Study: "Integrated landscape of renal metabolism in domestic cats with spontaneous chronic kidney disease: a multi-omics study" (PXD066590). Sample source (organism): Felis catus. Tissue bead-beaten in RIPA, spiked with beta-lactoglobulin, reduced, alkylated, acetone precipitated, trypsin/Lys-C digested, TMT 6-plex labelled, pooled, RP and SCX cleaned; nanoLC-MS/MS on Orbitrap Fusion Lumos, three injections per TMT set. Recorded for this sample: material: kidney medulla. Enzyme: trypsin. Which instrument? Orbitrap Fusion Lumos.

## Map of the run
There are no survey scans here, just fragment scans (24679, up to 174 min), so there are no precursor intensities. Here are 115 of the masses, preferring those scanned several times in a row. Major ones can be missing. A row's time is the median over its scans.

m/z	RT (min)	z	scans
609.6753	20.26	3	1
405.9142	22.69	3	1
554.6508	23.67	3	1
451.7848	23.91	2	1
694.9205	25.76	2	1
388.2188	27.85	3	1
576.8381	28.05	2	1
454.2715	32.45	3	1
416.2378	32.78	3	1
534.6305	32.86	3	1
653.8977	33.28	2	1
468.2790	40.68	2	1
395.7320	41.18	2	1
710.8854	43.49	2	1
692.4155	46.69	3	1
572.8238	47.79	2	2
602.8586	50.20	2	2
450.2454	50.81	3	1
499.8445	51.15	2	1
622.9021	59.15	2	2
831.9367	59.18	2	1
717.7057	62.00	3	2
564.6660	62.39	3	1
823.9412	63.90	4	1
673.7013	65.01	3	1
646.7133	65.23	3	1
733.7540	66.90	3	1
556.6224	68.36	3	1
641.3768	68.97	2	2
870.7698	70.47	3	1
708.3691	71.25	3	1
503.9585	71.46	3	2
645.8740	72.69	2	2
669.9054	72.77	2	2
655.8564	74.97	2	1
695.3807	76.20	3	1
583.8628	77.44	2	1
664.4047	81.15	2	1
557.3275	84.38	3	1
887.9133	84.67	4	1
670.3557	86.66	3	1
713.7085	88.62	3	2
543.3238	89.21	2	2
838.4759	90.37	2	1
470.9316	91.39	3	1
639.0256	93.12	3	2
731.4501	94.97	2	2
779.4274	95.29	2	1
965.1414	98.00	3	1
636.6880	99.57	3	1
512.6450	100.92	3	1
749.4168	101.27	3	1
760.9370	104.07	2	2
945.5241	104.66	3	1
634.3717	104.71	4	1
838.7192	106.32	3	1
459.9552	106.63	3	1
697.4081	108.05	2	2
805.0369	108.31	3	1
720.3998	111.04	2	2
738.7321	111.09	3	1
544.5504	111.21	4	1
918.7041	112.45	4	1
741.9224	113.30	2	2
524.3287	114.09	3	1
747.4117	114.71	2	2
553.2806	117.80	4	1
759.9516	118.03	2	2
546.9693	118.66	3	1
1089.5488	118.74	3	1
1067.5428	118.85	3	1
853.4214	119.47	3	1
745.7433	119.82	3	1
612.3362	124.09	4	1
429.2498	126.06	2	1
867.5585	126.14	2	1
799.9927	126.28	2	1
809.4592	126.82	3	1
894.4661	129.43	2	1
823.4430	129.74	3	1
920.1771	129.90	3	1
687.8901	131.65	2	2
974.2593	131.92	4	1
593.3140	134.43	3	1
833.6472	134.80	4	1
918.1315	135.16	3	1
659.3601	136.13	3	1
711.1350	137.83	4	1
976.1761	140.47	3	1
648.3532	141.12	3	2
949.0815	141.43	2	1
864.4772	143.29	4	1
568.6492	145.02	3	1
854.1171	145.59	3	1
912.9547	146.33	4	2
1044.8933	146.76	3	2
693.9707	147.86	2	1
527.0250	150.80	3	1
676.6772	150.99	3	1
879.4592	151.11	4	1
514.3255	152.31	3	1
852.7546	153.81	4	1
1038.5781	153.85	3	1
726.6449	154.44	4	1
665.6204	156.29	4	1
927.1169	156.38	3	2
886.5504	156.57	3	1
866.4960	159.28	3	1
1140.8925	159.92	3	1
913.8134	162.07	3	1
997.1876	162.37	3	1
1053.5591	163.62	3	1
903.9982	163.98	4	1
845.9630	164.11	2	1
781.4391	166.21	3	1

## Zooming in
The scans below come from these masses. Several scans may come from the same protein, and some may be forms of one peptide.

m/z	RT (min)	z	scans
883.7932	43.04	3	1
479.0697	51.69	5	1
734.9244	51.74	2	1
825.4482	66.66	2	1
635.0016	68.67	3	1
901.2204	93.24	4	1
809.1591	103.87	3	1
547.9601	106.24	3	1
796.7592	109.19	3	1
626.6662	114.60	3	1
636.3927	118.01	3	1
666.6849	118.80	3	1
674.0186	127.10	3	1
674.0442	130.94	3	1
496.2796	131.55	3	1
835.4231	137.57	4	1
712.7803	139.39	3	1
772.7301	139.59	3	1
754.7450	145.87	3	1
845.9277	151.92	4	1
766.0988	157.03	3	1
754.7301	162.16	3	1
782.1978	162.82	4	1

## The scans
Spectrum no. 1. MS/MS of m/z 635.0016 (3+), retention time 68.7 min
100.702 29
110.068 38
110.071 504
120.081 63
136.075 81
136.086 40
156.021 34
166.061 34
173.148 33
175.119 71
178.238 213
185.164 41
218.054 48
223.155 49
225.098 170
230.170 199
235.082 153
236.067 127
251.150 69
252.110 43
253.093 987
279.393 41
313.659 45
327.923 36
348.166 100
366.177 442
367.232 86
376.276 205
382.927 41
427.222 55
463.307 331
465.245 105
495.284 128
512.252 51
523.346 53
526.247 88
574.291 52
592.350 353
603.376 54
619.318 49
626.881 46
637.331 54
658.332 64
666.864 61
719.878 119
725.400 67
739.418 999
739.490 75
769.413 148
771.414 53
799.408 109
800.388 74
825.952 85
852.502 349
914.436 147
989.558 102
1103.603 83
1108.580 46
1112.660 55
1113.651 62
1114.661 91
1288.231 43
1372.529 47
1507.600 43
Best match: DHLVTAYNHLFESK(+229.16)
Confidence: very high, 99%
Protein: peptidylprolyl isomerase (FKBP3, A0ABI7WIB1)
Assignments:
y4	739.418
b2	253.093
imm. H	110.071
b3	366.177
y3	592.350
y5	852.502
y2	463.307
y1	376.276
cleaved tag	230.170
a2	225.098
b2-H2O	235.082
y11 2+	769.413
b8	914.436
y6 2+	495.284
y10 2+	719.878
b4	465.245
y6	989.558
b3-H2O	348.166
b9 2+	526.247
y12 2+	825.952
y7	1103.603
imm. Y	136.075
b7	800.388
HL internal	251.150
imm. F	120.081
b6	637.331
b6-H2O	619.318
y2-H2O 2+	223.155
NH internal	252.110

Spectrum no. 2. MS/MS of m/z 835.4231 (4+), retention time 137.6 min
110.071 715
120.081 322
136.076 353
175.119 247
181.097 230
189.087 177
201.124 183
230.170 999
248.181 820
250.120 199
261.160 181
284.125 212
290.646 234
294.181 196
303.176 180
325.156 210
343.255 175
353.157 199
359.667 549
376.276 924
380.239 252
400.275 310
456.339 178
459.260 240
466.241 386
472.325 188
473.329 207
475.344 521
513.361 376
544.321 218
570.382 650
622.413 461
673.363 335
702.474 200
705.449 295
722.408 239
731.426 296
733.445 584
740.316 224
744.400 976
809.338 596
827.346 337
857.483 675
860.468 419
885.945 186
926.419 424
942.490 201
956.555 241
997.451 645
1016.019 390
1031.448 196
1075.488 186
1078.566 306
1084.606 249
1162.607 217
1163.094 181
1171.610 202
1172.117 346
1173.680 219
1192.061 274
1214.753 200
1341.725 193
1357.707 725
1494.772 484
Best match: HSQLNC(+57.02)SVAPTLFLEFHGSEQVLAEQLQR
Confidence: very high, 99%
Protein: D-lactate dehydrogenase (cytochrome) (LDHD, A0ABI7W2A6)
Assignments:
y6	744.400
y12	1357.707
imm. H	110.071
y7	857.483
b9	997.451
b7-H2O	809.338
y13	1494.772
b8	926.419
y17 2+	1016.019
b4	466.241
y20 2+ isotope	1172.117
b7	827.346
y5	673.363
imm. F	120.081
b21 2+	1192.061
y9	1084.606
y1	175.119
y8	956.555
PTLF internal	459.260
b5 2+	290.646
b6	740.316
y4	544.321
y20-H2O 2+	1162.607
y20 2+	1171.610
y16 2+	942.490
b3	353.157
y15 2+	885.945
LF internal	261.160
y20-NH3 2+	1163.094
y2	303.176

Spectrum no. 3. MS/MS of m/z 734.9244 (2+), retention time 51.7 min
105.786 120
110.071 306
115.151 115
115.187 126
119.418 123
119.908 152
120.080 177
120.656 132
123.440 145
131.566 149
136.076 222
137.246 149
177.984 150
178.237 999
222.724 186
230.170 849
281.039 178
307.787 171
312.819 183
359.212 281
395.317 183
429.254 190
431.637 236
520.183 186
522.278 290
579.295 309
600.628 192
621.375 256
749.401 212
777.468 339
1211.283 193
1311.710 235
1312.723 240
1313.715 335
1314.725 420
Best match: (+229.16)-EYGIGVGSTK(+229.16)
Confidence: very high, 99%
Protein: Eukaryotic translation initiation factor 2 alpha kinase 2 (EIF2AK2, A0ABI7XKG6)
Assignments:
cleaved tag	230.170
y6	777.468
b3	579.295
b2	522.278
b1	359.212
y4	621.375
imm. Y	136.076
b5	749.401

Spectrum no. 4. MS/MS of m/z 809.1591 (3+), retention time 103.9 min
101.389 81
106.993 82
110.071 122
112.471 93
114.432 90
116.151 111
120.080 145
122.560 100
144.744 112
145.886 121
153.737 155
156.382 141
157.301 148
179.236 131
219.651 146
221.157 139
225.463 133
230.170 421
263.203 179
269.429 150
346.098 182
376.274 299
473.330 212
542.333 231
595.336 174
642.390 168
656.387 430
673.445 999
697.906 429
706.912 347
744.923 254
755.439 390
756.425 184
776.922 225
Best match: (+229.16)-K(+229.16)ENGPVVETIQVPLSK(+229.16)
Confidence: high, 90%
Protein: polyribonucleotide nucleotidyltransferase (PNPT1, A0ABI7VQZ0)
Assignments:
y4	673.445
b8 2+	656.387
b9-H2O 2+	697.906
cleaved tag	230.170
b9 2+	706.912
y1	376.274
b6 2+	542.333

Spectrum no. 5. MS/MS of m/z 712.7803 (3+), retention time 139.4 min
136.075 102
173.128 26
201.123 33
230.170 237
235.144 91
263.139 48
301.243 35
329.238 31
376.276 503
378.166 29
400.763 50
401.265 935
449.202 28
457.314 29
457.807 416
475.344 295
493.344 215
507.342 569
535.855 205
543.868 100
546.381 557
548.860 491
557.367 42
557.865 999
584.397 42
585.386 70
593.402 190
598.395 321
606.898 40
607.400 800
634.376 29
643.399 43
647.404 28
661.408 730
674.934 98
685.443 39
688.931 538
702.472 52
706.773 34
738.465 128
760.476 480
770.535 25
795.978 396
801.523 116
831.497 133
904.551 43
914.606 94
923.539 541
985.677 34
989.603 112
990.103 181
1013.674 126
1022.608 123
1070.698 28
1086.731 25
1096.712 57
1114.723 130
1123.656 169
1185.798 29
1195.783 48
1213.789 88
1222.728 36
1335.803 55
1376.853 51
Best match: (+229.16)-VK(+229.16)DLVTVYVDAVK(+229.16)
Confidence: very high, 99%
Protein: Apolipoprotein A-I (APOA1, A0ABI7YH13)
Assignments:
b6 2+	557.865
b3 2+	401.265
b7 2+	607.400
y4	661.408
b5 2+	507.342
y3	546.381
y6	923.539
b8 2+	688.931
y1	376.276
b6-H2O 2+	548.860
y5	760.476
b4 2+	457.807
b10 2+	795.978
b7-H2O 2+	598.395
y2	475.344
cleaved tag	230.170
y8	1123.656
b11 2+	831.497
b6	1114.723
b9 2+	738.465
b5	1013.674
y7	1022.608
b3	801.523
imm. Y	136.075
b4	914.606
VY-CO internal	235.144
b7	1213.789
b6-H2O	1096.712
y10	1335.803
b8	1376.853
VY internal	263.139
b7-H2O	1195.783
y4-H2O	643.399
y12 2+	904.551
K(+229.16)DLV internal	685.443
y9	1222.728
a1	301.243
a5	985.677
prec-H2O 3+	706.773
VT internal	201.123
b1	329.238
a7	1185.798
YVD internal	378.166
YVDA internal	449.202
VT-CO internal	173.128
a6	1086.731

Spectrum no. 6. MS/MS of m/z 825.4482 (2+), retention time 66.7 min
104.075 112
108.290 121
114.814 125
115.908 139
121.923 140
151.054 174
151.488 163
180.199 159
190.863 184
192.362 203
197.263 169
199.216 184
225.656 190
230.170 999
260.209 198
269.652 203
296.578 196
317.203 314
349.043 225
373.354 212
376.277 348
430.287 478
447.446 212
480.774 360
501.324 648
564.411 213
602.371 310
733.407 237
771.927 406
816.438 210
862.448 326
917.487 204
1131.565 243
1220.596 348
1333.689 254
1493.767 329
Best match: (+229.16)-SLATWENENK(+229.16)
Confidence: very high, 99%
Protein: Cellular retinoic acid binding protein 1 (CRABP1, A0ABI7YFG4)
Assignments:
cleaved tag	230.170
b3	501.324
b2	430.287
y1	376.277
y5	862.448
b1	317.203
b4	602.371
y9	1333.689
y7-H2O	1131.565
y4	733.407
prec-H2O 2+	816.438
b6	917.487

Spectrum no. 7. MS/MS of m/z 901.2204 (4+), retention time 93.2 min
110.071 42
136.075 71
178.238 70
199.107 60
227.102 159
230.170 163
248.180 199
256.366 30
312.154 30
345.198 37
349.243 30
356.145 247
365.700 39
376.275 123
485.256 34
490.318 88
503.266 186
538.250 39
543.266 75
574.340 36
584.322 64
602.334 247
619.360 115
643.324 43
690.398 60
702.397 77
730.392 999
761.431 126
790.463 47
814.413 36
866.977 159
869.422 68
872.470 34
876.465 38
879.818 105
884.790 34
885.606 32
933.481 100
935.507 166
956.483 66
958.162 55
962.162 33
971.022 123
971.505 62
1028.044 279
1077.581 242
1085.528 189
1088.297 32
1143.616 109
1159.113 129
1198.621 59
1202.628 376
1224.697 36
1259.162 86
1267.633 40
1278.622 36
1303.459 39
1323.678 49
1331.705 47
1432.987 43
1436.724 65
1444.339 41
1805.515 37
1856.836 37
Best match: none found

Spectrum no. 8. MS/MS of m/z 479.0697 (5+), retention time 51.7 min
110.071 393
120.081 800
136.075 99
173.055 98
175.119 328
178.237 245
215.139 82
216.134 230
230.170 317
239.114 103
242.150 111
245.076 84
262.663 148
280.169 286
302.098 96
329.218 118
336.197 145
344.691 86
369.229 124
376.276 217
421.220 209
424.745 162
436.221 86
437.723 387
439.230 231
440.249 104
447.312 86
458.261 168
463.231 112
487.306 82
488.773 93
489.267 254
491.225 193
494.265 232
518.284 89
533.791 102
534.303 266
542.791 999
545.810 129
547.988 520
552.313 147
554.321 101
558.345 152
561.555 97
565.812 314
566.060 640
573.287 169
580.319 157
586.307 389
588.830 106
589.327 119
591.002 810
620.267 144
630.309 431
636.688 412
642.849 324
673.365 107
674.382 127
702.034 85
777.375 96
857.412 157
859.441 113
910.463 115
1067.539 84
Best match: LQELHEK(+229.16)LSPLGEELRDR
Confidence: very high, 99%
Protein: Apolipoprotein A-I (APOA1, A0ABI7YH13)
Assignments:
y9 2+	542.791
y13 3+	591.002
y12 3+	547.988
y14 3+	636.688
imm. H	110.071
y10 2+	586.307
y7 2+	437.723
y1	175.119
y11 2+	642.849
cleaved tag	230.170
y4 2+	280.169
y8 2+	494.265
y7-NH3	857.412
b7-NH3 2+	545.810
y15 3+	674.382
b2	242.150
y9-H2O 2+	533.791
b7 2+	554.321
y5 2+	344.691
y9-NH3	1067.539
EK(+229.16) internal	487.306

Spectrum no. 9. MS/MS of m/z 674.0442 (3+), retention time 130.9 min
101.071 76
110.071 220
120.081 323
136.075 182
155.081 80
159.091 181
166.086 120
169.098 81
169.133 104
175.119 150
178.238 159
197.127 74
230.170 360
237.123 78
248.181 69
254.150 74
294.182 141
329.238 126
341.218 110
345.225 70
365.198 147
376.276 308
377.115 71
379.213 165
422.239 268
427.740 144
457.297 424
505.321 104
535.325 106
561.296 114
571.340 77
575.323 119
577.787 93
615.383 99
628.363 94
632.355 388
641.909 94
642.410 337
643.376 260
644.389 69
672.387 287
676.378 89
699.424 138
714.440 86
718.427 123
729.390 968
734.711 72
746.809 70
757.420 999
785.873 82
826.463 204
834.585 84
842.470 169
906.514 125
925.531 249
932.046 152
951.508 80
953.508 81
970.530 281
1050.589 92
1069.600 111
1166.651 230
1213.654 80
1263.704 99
Best match: (+229.16)-VQWNPPVQLPASEGLR
Confidence: very high, 99%
Protein: Microtubule associated protein 1S (MAP1S, A0ABI8ASN9)
Assignments:
b4	757.420
y7	729.390
b2	457.297
y12 2+	632.355
cleaved tag	230.170
y9	970.530
PPVQ internal	422.239
b3	643.376
y11	1166.651
imm. W	159.091
y8	842.470
y1	175.119
y7 2+	365.198
PPV internal	294.182
b1	329.238
y5	561.296
y10	1069.600
VQL internal	341.218
PPVQL internal	535.325
PV-CO internal	169.133
a3	615.383
y12	1263.704
b7	1050.589
PA internal	169.098
y9-NH3	953.508
imm. Q	101.071
PV internal	197.127
y3	345.225

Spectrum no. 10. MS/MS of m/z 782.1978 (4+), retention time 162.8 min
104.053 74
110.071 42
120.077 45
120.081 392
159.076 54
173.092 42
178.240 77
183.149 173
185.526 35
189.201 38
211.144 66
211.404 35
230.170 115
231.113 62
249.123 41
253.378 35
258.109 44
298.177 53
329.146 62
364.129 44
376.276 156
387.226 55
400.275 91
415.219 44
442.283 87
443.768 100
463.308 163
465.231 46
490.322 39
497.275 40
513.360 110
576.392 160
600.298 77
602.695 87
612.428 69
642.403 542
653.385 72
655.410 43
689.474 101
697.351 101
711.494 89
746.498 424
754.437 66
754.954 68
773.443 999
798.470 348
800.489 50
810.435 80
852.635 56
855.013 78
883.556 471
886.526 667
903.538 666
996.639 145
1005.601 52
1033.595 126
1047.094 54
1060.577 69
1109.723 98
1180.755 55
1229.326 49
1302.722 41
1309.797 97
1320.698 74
Best match: (+229.16)-VALEMLFTGEPISAQEALLHGLLSK(+229.16)
Confidence: very high, 99%
Protein: Enoyl-CoA hydratase domain-containing protein 3, mitochondrial (ECHDC3, A0ABI7XWY7)
Assignments:
b5	773.443
b6	886.526
y15 2+	903.538
b4	642.403
y6	883.556
y5	746.498
imm. F	120.081
y13 2+	798.470
PI-CO internal	183.149
y2	463.308
y3	576.392
y1	376.276
y7	996.639
b7	1033.595
cleaved tag	230.170
b3	513.360
y4	689.474
y8	1109.723
y10	1309.797
b2	400.275
y6 2+	442.283
y15 3+	602.695
y14 2+	855.013
imm. M	104.053
b10	1320.698
y12 2+	754.954
PI internal	211.144
AQE internal	329.146
FT-H2O internal	231.113
y9	1180.755
y18 2+	1047.094
TG internal	159.076
PIS internal	298.177
a7	1005.601
QE internal	258.109
y10 2+	655.410
imm. H	110.071
FT internal	249.123
PISAQ internal	497.275

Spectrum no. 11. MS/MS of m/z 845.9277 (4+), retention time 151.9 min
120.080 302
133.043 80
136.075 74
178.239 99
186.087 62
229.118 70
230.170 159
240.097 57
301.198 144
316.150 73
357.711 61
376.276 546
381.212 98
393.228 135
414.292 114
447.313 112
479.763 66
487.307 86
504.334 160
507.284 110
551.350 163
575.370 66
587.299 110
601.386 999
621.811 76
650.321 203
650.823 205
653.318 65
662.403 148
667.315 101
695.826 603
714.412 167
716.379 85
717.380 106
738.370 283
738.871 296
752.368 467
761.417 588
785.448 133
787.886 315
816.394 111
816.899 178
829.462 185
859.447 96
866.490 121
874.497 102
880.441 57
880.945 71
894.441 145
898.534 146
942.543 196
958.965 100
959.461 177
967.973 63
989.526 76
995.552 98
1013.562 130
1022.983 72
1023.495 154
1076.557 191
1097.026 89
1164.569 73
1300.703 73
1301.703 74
Best match: (+229.16)-AIHYALDC(+57.02)C(+57.02)GLAGGVEQFISDIC(+57.02)PQK(+229.16)
Confidence: very high, 99%
Protein: CD9 antigen (CD9, P40239)
Assignments:
y3	601.386
b10 2+	695.826
y4	761.417
y1	376.276
b11 2+	752.368
b12 2+	787.886
imm. F	120.080
y7	1076.557
b13 2+ isotope	816.899
b16 2+ isotope	959.461
b4	714.412
b3	551.350
y2	504.334
cleaved tag	230.170
b6	898.534
b15 2+	894.441
y3 2+	301.198
b5 2+	393.228
b5	785.448
b7	1013.562
b2	414.292
b13 2+	816.394
b7 2+	507.284
b8 2+	587.299
y5	874.497
b9 2+	667.315
b16 2+	958.965
b7-H2O	995.552
y4 2+	381.212
y2-NH3	487.307
imm. C(cam)	133.043
y6	989.526
imm. Y	136.075
ISD internal	316.150
b17 2+	1022.983
LD internal	229.118
AGG internal	186.087
b4 2+	357.711

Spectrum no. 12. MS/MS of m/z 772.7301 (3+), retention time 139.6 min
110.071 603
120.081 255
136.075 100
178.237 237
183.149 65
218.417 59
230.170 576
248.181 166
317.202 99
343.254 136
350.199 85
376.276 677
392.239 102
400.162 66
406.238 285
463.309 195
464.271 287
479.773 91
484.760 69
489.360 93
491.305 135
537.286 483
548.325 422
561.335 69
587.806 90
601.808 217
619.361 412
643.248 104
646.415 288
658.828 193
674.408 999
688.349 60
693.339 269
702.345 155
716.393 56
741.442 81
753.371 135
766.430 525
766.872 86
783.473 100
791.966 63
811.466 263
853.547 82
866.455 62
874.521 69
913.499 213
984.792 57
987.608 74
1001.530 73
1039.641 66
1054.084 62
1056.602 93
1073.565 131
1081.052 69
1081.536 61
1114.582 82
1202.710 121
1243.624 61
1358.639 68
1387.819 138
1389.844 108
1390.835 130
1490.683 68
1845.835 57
Best match: (+229.16)-SFPLHFDENSFFAGDK(+229.16)
Confidence: very high, 99%
Protein: ERO1-like protein alpha (ERO1A, A0ABI7WGJ7)
Assignments:
b4	674.408
y1	376.276
imm. H	110.071
cleaved tag	230.170
y5	766.430
b7 2+	537.286
y3	548.325
y4	619.361
a4	646.415
b2	464.271
b5 2+	406.238
b10-H2O 2+	693.339
b5	811.466
imm. F	120.081
b8 2+	601.808
y6	913.499
b9 2+	658.828
b10 2+	702.345
y2	491.305
b7	1073.565
a5	783.473
b1	317.202
b6 2+	479.773
b11-H2O 2+	766.872
y8	1114.582
y10	1358.639
HFD internal	400.162
y9	1243.624

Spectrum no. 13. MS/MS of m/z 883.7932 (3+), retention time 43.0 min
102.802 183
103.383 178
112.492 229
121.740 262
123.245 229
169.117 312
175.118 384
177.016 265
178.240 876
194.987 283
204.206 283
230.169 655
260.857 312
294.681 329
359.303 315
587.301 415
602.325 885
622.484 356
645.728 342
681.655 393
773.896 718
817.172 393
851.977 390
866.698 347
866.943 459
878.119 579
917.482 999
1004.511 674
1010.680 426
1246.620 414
Best match: (+229.16)-NAGDK(+229.16)ENSGTNVSPFAPGVSSR
Confidence: high, 90%
Protein: HEAT repeat containing 5B (HEATR5B, A0ABI7XKW5)
Assignments:
y9	917.482
y6	602.325
b11 2+	773.896
y10	1004.511
cleaved tag	230.169
prec-NH3 3+	878.119
b13 2+	866.943
b4	587.301
y1	175.118

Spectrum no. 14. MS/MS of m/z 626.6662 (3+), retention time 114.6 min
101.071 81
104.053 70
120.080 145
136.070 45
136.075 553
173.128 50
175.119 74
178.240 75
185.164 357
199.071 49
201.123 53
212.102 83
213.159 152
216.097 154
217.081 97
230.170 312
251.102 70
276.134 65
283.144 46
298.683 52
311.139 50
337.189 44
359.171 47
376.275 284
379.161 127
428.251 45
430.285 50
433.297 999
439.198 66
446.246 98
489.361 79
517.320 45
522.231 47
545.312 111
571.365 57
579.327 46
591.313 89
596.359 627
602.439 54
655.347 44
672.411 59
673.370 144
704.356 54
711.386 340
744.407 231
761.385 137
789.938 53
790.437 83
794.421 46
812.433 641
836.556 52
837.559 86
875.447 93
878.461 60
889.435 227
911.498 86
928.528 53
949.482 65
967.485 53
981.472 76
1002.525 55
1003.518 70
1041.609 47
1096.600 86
Best match: LVSQYFQTVTDYGK(+229.16)
Confidence: very high, 99%
Protein: Apolipoprotein A-II (APOA2, A0ABI7XX38)
Assignments:
y2	433.297
y5	812.433
y3	596.359
imm. Y	136.075
a2	185.164
y4	711.386
cleaved tag	230.170
y1	376.275
SQ internal	216.097
b2	213.159
imm. F	120.080
SQY internal	379.161
TD internal	217.081
b5	591.313
y6	911.498
imm. Q	101.071
QYF internal	439.198
FQ internal	276.134
b8-H2O	949.482
TV internal	201.123
b8	967.485
y3 2+	298.683
YF internal	311.139
TV-CO internal	173.128
TD-H2O internal	199.071
y3-NH3	579.327
YF-CO internal	283.144
y5-H2O	794.421
b4	428.251

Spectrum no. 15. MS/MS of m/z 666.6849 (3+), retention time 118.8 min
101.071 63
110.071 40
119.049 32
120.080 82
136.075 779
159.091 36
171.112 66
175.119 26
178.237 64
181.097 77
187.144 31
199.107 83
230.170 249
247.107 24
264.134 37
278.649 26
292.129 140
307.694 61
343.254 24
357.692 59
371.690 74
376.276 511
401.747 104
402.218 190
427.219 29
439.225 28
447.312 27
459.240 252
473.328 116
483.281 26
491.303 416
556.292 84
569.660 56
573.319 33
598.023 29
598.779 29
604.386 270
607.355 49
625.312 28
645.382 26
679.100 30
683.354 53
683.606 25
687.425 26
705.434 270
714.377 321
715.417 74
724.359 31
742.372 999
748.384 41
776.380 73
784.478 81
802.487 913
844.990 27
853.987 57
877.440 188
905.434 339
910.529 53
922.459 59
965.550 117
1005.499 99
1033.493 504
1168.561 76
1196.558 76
Best match: (+229.16)-GDGPWYQYPTIDK(+229.16)
Confidence: very high, 99%
Protein: NADH dehydrogenase [ubiquinone] 1 beta subcomplex subunit 5, mitochondrial (A0ABI7XVY1)
Assignments:
b5	742.372
y5	802.487
imm. Y	136.075
y1	376.276
b7	1033.493
y2	491.303
b6	905.434
a5	714.377
y3	604.386
y4	705.434
b3	459.240
cleaved tag	230.170
b2	402.218
a6	877.440
YQ internal	292.129
y6	965.550
y5 2+	401.747
a7	1005.499
b4	556.292
PT internal	199.107
y5-H2O	784.478
PT-H2O internal	181.097
b8	1196.558
a8	1168.561
PT-CO internal	171.112
imm. Q	101.071
YQ-CO internal	264.134
imm. W	159.091
b5-H2O	724.359
PTID internal	427.219
y6 2+	483.281
y4-H2O	687.425

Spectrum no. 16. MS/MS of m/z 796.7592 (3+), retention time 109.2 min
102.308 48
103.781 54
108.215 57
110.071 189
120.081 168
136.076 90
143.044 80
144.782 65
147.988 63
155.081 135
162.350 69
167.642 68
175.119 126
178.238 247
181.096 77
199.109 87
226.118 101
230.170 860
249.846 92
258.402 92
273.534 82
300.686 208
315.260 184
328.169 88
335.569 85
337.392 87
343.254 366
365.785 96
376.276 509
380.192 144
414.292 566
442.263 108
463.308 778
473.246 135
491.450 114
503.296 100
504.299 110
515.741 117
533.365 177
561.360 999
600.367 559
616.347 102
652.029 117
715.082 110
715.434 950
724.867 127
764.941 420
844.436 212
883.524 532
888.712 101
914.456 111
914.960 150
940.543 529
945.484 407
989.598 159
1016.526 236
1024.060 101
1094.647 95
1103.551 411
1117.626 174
Best match: (+229.16)-IAFPGPAGPTFSATEDHSK(+229.16)
Confidence: very high, 99%
Protein: Deoxyribonuclease-2-alpha (DNASE2, A0ABI8ARS7)
Assignments:
b3	561.360
b5	715.434
cleaved tag	230.170
y2	463.308
b2	414.292
y3	600.367
b7	883.524
b8	940.543
y1	376.276
y8	1103.551
y6	945.484
b1	343.254
y7	1016.526
y5	844.436
y3 2+	300.686
imm. H	110.071
a1	315.260
a3	533.365
imm. F	120.081
y16 2+ isotope	914.960
PGPAG internal	380.192
PG internal	155.081
y6 2+	473.246
y11 2+	724.867
y16 2+	914.456
GPA internal	226.118
PT internal	199.109
PT-H2O internal	181.096

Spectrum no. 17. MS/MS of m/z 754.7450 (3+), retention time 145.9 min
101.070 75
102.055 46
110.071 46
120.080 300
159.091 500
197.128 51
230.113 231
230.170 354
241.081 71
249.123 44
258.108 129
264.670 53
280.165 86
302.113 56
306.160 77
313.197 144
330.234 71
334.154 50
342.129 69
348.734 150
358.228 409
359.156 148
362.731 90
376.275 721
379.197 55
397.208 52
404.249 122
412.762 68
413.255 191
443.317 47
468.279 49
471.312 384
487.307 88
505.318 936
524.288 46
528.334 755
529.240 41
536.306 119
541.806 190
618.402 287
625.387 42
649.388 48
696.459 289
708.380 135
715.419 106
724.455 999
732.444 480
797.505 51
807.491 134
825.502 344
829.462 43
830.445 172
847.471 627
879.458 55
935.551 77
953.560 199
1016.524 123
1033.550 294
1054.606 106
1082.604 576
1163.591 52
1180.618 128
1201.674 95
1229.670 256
Best match: (+229.16)-QIGPVTQEFWDNLEK(+229.16)
Confidence: moderate, 80%
Next best: (+229.16)-QLGPVTQEFWDNLEK(+229.16) (very low, 15%)
The sequence fits with Ile and with Leu.
Protein: Apolipoprotein A-I (APOA1, A0ABI7YH13)
Assignments for the first candidate:
b5	724.455
y2	505.318
b3	528.334
y1	376.275
y5	847.471
b8	1082.604
imm. W	159.091
y4	732.444
b1	358.228
b2	471.312
cleaved tag	230.170
b6	825.502
imm. F	120.080
y6	1033.550
a5	696.459
y3	618.402
b9	1229.670
TQ internal	230.113
b7	953.560
y5-NH3	830.445
TQE internal	359.156
b6-H2O	807.491
QE internal	258.108
y7	1180.618
y6-NH3	1016.524
a8	1054.606
y4-NH3	715.419
a9	1201.674
y2-H2O	487.307
FW-CO internal	306.160
b7-H2O	935.551
imm. Q	101.070
a1	330.234
WD internal	302.113
y7-NH3	1163.591
PV internal	197.128
a6	797.505
FW internal	334.154
a2	443.317
imm. E	102.055
y5-H2O	829.462
b4	625.387
WDNL internal	529.240

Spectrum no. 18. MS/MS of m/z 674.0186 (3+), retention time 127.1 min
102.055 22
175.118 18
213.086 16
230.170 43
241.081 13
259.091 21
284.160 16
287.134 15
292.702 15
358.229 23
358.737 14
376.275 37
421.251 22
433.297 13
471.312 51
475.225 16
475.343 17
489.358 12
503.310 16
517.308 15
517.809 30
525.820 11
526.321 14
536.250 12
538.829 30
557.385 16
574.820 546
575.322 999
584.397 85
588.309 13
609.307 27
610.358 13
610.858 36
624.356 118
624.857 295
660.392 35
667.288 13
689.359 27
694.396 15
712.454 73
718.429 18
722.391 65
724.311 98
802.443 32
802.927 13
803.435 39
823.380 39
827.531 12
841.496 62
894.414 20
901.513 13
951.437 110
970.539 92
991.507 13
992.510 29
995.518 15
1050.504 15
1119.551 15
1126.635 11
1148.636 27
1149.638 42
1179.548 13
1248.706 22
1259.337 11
Best match: (+229.16)-QLLQEEVGAVGMETMR
Confidence: very high, 99%
Protein: D-lactate dehydrogenase (cytochrome) (LDHD, A0ABI7W2A6)
Assignments:
y9	951.437
y6	724.311
b6	970.539
b3	584.397
b4	712.454
b5	841.496
b2	471.312
cleaved tag	230.170
y7	823.380
b1	358.229
imm. E	102.055
y8	894.414
y1	175.118
y10	1050.504
y5	667.288
y11	1179.548
y4	536.250
b8	1126.635

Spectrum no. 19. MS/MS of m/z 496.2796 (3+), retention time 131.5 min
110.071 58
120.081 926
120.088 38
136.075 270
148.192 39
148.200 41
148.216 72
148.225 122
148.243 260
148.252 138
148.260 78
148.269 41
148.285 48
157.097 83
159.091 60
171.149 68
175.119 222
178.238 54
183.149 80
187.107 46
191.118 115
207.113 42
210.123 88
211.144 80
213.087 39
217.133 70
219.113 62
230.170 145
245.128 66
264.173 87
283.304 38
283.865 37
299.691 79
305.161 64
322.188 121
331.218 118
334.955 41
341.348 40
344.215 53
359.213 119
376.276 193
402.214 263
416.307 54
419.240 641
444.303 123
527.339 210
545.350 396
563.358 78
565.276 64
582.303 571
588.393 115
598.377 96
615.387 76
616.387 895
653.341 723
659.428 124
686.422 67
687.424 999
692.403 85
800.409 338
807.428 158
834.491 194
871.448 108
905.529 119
Best match: (+229.16)-TITAAFAYPFR
Confidence: very high, 99%
Protein: Synaptophysin like 1 (SYPL1, A0ABI7XC66)
Assignments:
b5	687.424
imm. F	120.081
b4	616.387
y5	653.341
y3	419.240
y4	582.303
b3	545.350
y6	800.409
imm. Y	136.075
y3-NH3	402.214
y1	175.119
b3-H2O	527.339
b6	834.491
cleaved tag	230.170
a5	659.428
b2	444.303
y2	322.188
b7	905.529
b1	331.218
a4	588.393
AF-CO internal	191.118
y7	871.448
b4-H2O	598.377
y3 2+	210.123
PF-CO internal	217.133
PF internal	245.128
y2-NH3	305.161
y4-NH3	565.276
AF internal	219.113
a2	416.307

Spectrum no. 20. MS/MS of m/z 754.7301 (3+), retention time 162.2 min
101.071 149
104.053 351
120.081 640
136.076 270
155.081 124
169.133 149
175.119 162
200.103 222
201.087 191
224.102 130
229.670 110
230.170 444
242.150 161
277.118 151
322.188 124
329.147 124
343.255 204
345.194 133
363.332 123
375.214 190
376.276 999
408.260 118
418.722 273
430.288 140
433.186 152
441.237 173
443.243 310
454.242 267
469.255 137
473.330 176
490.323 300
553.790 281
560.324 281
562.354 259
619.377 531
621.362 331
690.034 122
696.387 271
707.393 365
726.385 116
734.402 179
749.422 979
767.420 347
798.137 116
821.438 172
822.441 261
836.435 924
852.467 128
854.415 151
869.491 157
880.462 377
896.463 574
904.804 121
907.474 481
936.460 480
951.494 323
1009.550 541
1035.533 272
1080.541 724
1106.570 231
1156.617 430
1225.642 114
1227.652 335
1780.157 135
Best match: (+229.16)-QTTFEAQAFLEAVQFFR
Confidence: very high, 99%
Protein: Niban 1/2/3 domain-containing protein (NIBAN1, A0ABI7WMA9)
Assignments:
b5	836.435
imm. F	120.081
y7	896.463
y8	1009.550
b6	907.474
cleaved tag	230.170
y9	1156.617
b4	707.393
y6	767.420
y10	1227.652
b3	560.324
b7	1035.533
y5	696.387
b8	1106.570
y1	175.119
imm. Q	101.071
y3	469.255
EAQ internal	329.147
y2	322.188

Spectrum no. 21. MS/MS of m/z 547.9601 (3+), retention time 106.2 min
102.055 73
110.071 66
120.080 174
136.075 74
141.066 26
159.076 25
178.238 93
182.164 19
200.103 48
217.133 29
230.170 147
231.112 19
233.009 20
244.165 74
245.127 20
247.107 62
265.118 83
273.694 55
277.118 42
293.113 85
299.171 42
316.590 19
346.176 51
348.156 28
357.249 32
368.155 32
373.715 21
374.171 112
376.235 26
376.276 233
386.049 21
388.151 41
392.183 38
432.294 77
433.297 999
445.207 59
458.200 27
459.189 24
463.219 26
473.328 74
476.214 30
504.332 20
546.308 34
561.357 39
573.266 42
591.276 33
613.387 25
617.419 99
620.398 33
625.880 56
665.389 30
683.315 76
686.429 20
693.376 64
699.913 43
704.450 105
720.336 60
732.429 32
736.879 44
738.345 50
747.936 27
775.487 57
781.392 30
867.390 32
Best match: EYVAQFEASALGK(+229.16)
Confidence: very high, 99%
Protein: Apolipoprotein A-I (APOA1, A0ABI7YH13)
Assignments:
y2	433.297
y1	376.276
imm. F	120.080
cleaved tag	230.170
b3-H2O	374.171
y5	704.450
y4	617.419
b2	293.113
a2	265.118
imm. Y	136.075
a1	102.055
b6-H2O	720.336
b4-H2O	445.207
y6	775.487
y3 2+	273.694
b6	738.345
AQ internal	200.103
FE internal	277.118
VAQ internal	299.171
b5-H2O	573.266
b3	392.183
b5	591.276
b7	867.390
AQFE internal	476.214
FEA internal	348.156
b4	463.219
AS-H2O internal	141.066
AS internal	159.076

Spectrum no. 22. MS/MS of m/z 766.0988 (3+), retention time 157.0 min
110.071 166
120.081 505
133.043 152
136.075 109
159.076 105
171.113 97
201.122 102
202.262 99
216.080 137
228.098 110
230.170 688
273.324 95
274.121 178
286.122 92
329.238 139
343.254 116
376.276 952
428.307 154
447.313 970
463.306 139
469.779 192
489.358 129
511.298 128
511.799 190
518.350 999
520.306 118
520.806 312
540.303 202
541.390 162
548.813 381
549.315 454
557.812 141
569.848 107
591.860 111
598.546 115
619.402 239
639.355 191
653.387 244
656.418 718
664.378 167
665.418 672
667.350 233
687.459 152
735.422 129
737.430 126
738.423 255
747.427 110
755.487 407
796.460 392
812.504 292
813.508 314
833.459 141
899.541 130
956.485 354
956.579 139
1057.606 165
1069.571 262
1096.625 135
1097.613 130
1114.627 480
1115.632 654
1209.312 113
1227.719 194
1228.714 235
Best match: (+229.16)-VVLDVGSGTGILC(+57.02)MFAAK(+229.16)
Confidence: very high, 99%
Protein: Protein arginine N-methyltransferase domain-containing protein (FAIM, A0ABI7XIH1)
Assignments:
y3	518.350
y2	447.313
y1	376.276
b4	656.418
cleaved tag	230.170
y4	665.418
b10 isotope	1115.632
imm. F	120.081
b10	1114.627
b5	755.487
y5	796.460
y6	956.485
b6	812.504
y7	1069.571
b11 isotope	1228.714
b11	1227.719
LC(+57.02) internal	274.121
b9	1057.606
b3	541.390
b2	428.307
imm. C(cam)	133.043
b1	329.238
b10-H2O	1096.625
b7	899.541
GT internal	159.076
GI internal	171.113

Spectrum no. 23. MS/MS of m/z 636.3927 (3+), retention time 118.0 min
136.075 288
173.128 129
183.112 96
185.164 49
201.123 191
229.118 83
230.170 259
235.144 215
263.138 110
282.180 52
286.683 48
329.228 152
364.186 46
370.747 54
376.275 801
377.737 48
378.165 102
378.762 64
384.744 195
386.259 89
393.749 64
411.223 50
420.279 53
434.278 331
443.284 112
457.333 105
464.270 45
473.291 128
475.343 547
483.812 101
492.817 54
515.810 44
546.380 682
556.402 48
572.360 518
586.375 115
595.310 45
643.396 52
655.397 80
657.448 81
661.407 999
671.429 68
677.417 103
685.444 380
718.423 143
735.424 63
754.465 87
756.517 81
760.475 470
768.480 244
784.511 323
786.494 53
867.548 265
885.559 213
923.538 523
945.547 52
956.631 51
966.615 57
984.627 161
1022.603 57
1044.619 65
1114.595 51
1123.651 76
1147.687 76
Compared with scan 5, this peptide measures about 229.16 Da lighter. Shared peaks include scan 5's y1, y2, y3, y4, y5, y6, y7 and y8. Moved by the same mass, divided by the ion's charge: scan 5's b3 to 572.360, b3 2+ to 286.683, b4 to 685.444, b5 to 784.511, b6 to 885.559.
Best match: VK(+229.16)DLVTVYVDAVK(+229.16)
Confidence: very high, 99%
Protein: Apolipoprotein A-I (APOA1, A0ABI7YH13)
Assignments:
y4	661.407
y1	376.275
y3	546.380
y2	475.343
y6	923.538
b3	572.360
y5	760.475
b4	685.444
b6-H2O 2+	434.278
b5	784.511
imm. Y	136.075
b6-H2O	867.548
cleaved tag	230.170
VY-CO internal	235.144
b6	885.559
VT internal	201.123
b7	984.627
VT-CO internal	173.128
K(+229.16)D internal	473.291
K(+229.16)DL internal	586.375
b6 2+	443.284
VY internal	263.138
b2	457.333
YVD internal	378.165
b7-H2O 2+	483.812
VT-H2O internal	183.112
DL internal	229.118
a4	657.448
a5	756.517
b8	1147.687
y8	1123.651
b7-H2O	966.615
y7	1022.603
b7 2+	492.817
y4-H2O	643.396
a7	956.631
b3 2+	286.683
TVY internal	364.186

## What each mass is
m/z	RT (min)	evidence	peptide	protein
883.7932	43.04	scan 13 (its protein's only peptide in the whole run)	(+229.16)-NAGDK(+229.16)ENSGTNVSPFAPGVSSR	HEATR5B (rests on one peptide)
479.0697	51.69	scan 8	LQELHEK(+229.16)LSPLGEELRDR	APOA1
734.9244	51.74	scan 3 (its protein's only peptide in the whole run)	(+229.16)-EYGIGVGSTK(+229.16)	EIF2AK2 (rests on one peptide)
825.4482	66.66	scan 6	(+229.16)-SLATWENENK(+229.16)	CRABP1
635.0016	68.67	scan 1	DHLVTAYNHLFESK(+229.16)	FKBP3
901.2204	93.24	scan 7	unknown	-
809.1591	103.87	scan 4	(+229.16)-K(+229.16)ENGPVVETIQVPLSK(+229.16)	PNPT1
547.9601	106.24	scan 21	EYVAQFEASALGK(+229.16)	APOA1
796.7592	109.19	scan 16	(+229.16)-IAFPGPAGPTFSATEDHSK(+229.16)	DNASE2
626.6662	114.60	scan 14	LVSQYFQTVTDYGK(+229.16)	APOA2
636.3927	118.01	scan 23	VK(+229.16)DLVTVYVDAVK(+229.16)	APOA1
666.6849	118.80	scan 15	(+229.16)-GDGPWYQYPTIDK(+229.16)	NADH dehydrogenase [ubiquinone] 1 beta subcomplex subunit 5, mitochondrial (A0ABI7XVY1)
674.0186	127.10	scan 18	(+229.16)-QLLQEEVGAVGMETMR	LDHD
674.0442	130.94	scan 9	(+229.16)-VQWNPPVQLPASEGLR	MAP1S
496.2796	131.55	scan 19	(+229.16)-TITAAFAYPFR	SYPL1
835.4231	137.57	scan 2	HSQLNC(+57.02)SVAPTLFLEFHGSEQVLAEQLQR	LDHD
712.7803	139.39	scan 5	(+229.16)-VK(+229.16)DLVTVYVDAVK(+229.16)	APOA1
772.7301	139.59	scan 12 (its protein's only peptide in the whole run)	(+229.16)-SFPLHFDENSFFAGDK(+229.16)	ERO1A (rests on one peptide)
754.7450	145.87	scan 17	(+229.16)-QIGPVTQEFWDNLEK(+229.16) (I or L uncertain)	APOA1
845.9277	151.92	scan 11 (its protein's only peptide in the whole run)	(+229.16)-AIHYALDC(+57.02)C(+57.02)GLAGGVEQFISDIC(+57.02)PQK(+229.16)	CD9 (rests on one peptide)
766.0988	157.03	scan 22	(+229.16)-VVLDVGSGTGILC(+57.02)MFAAK(+229.16)	FAIM
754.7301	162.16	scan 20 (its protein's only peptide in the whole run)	(+229.16)-QTTFEAQAFLEAVQFFR	NIBAN1 (rests on one peptide)
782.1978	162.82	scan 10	(+229.16)-VALEMLFTGEPISAQEALLHGLLSK(+229.16)	ECHDC3

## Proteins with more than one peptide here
- Scans 2 and 18: 2 peptides of D-lactate dehydrogenase (cytochrome) (LDHD, A0ABI7W2A6). These scans cover residues 314-342 and 475-490 of its 508 residues.
- Scans 5, 8, 17, 21 and 23: 4 peptides of Apolipoprotein A-I (APOA1, A0ABI7YH13). These scans cover residues 84-96, 101-113, 136-150 and 207-224 of its 316 residues.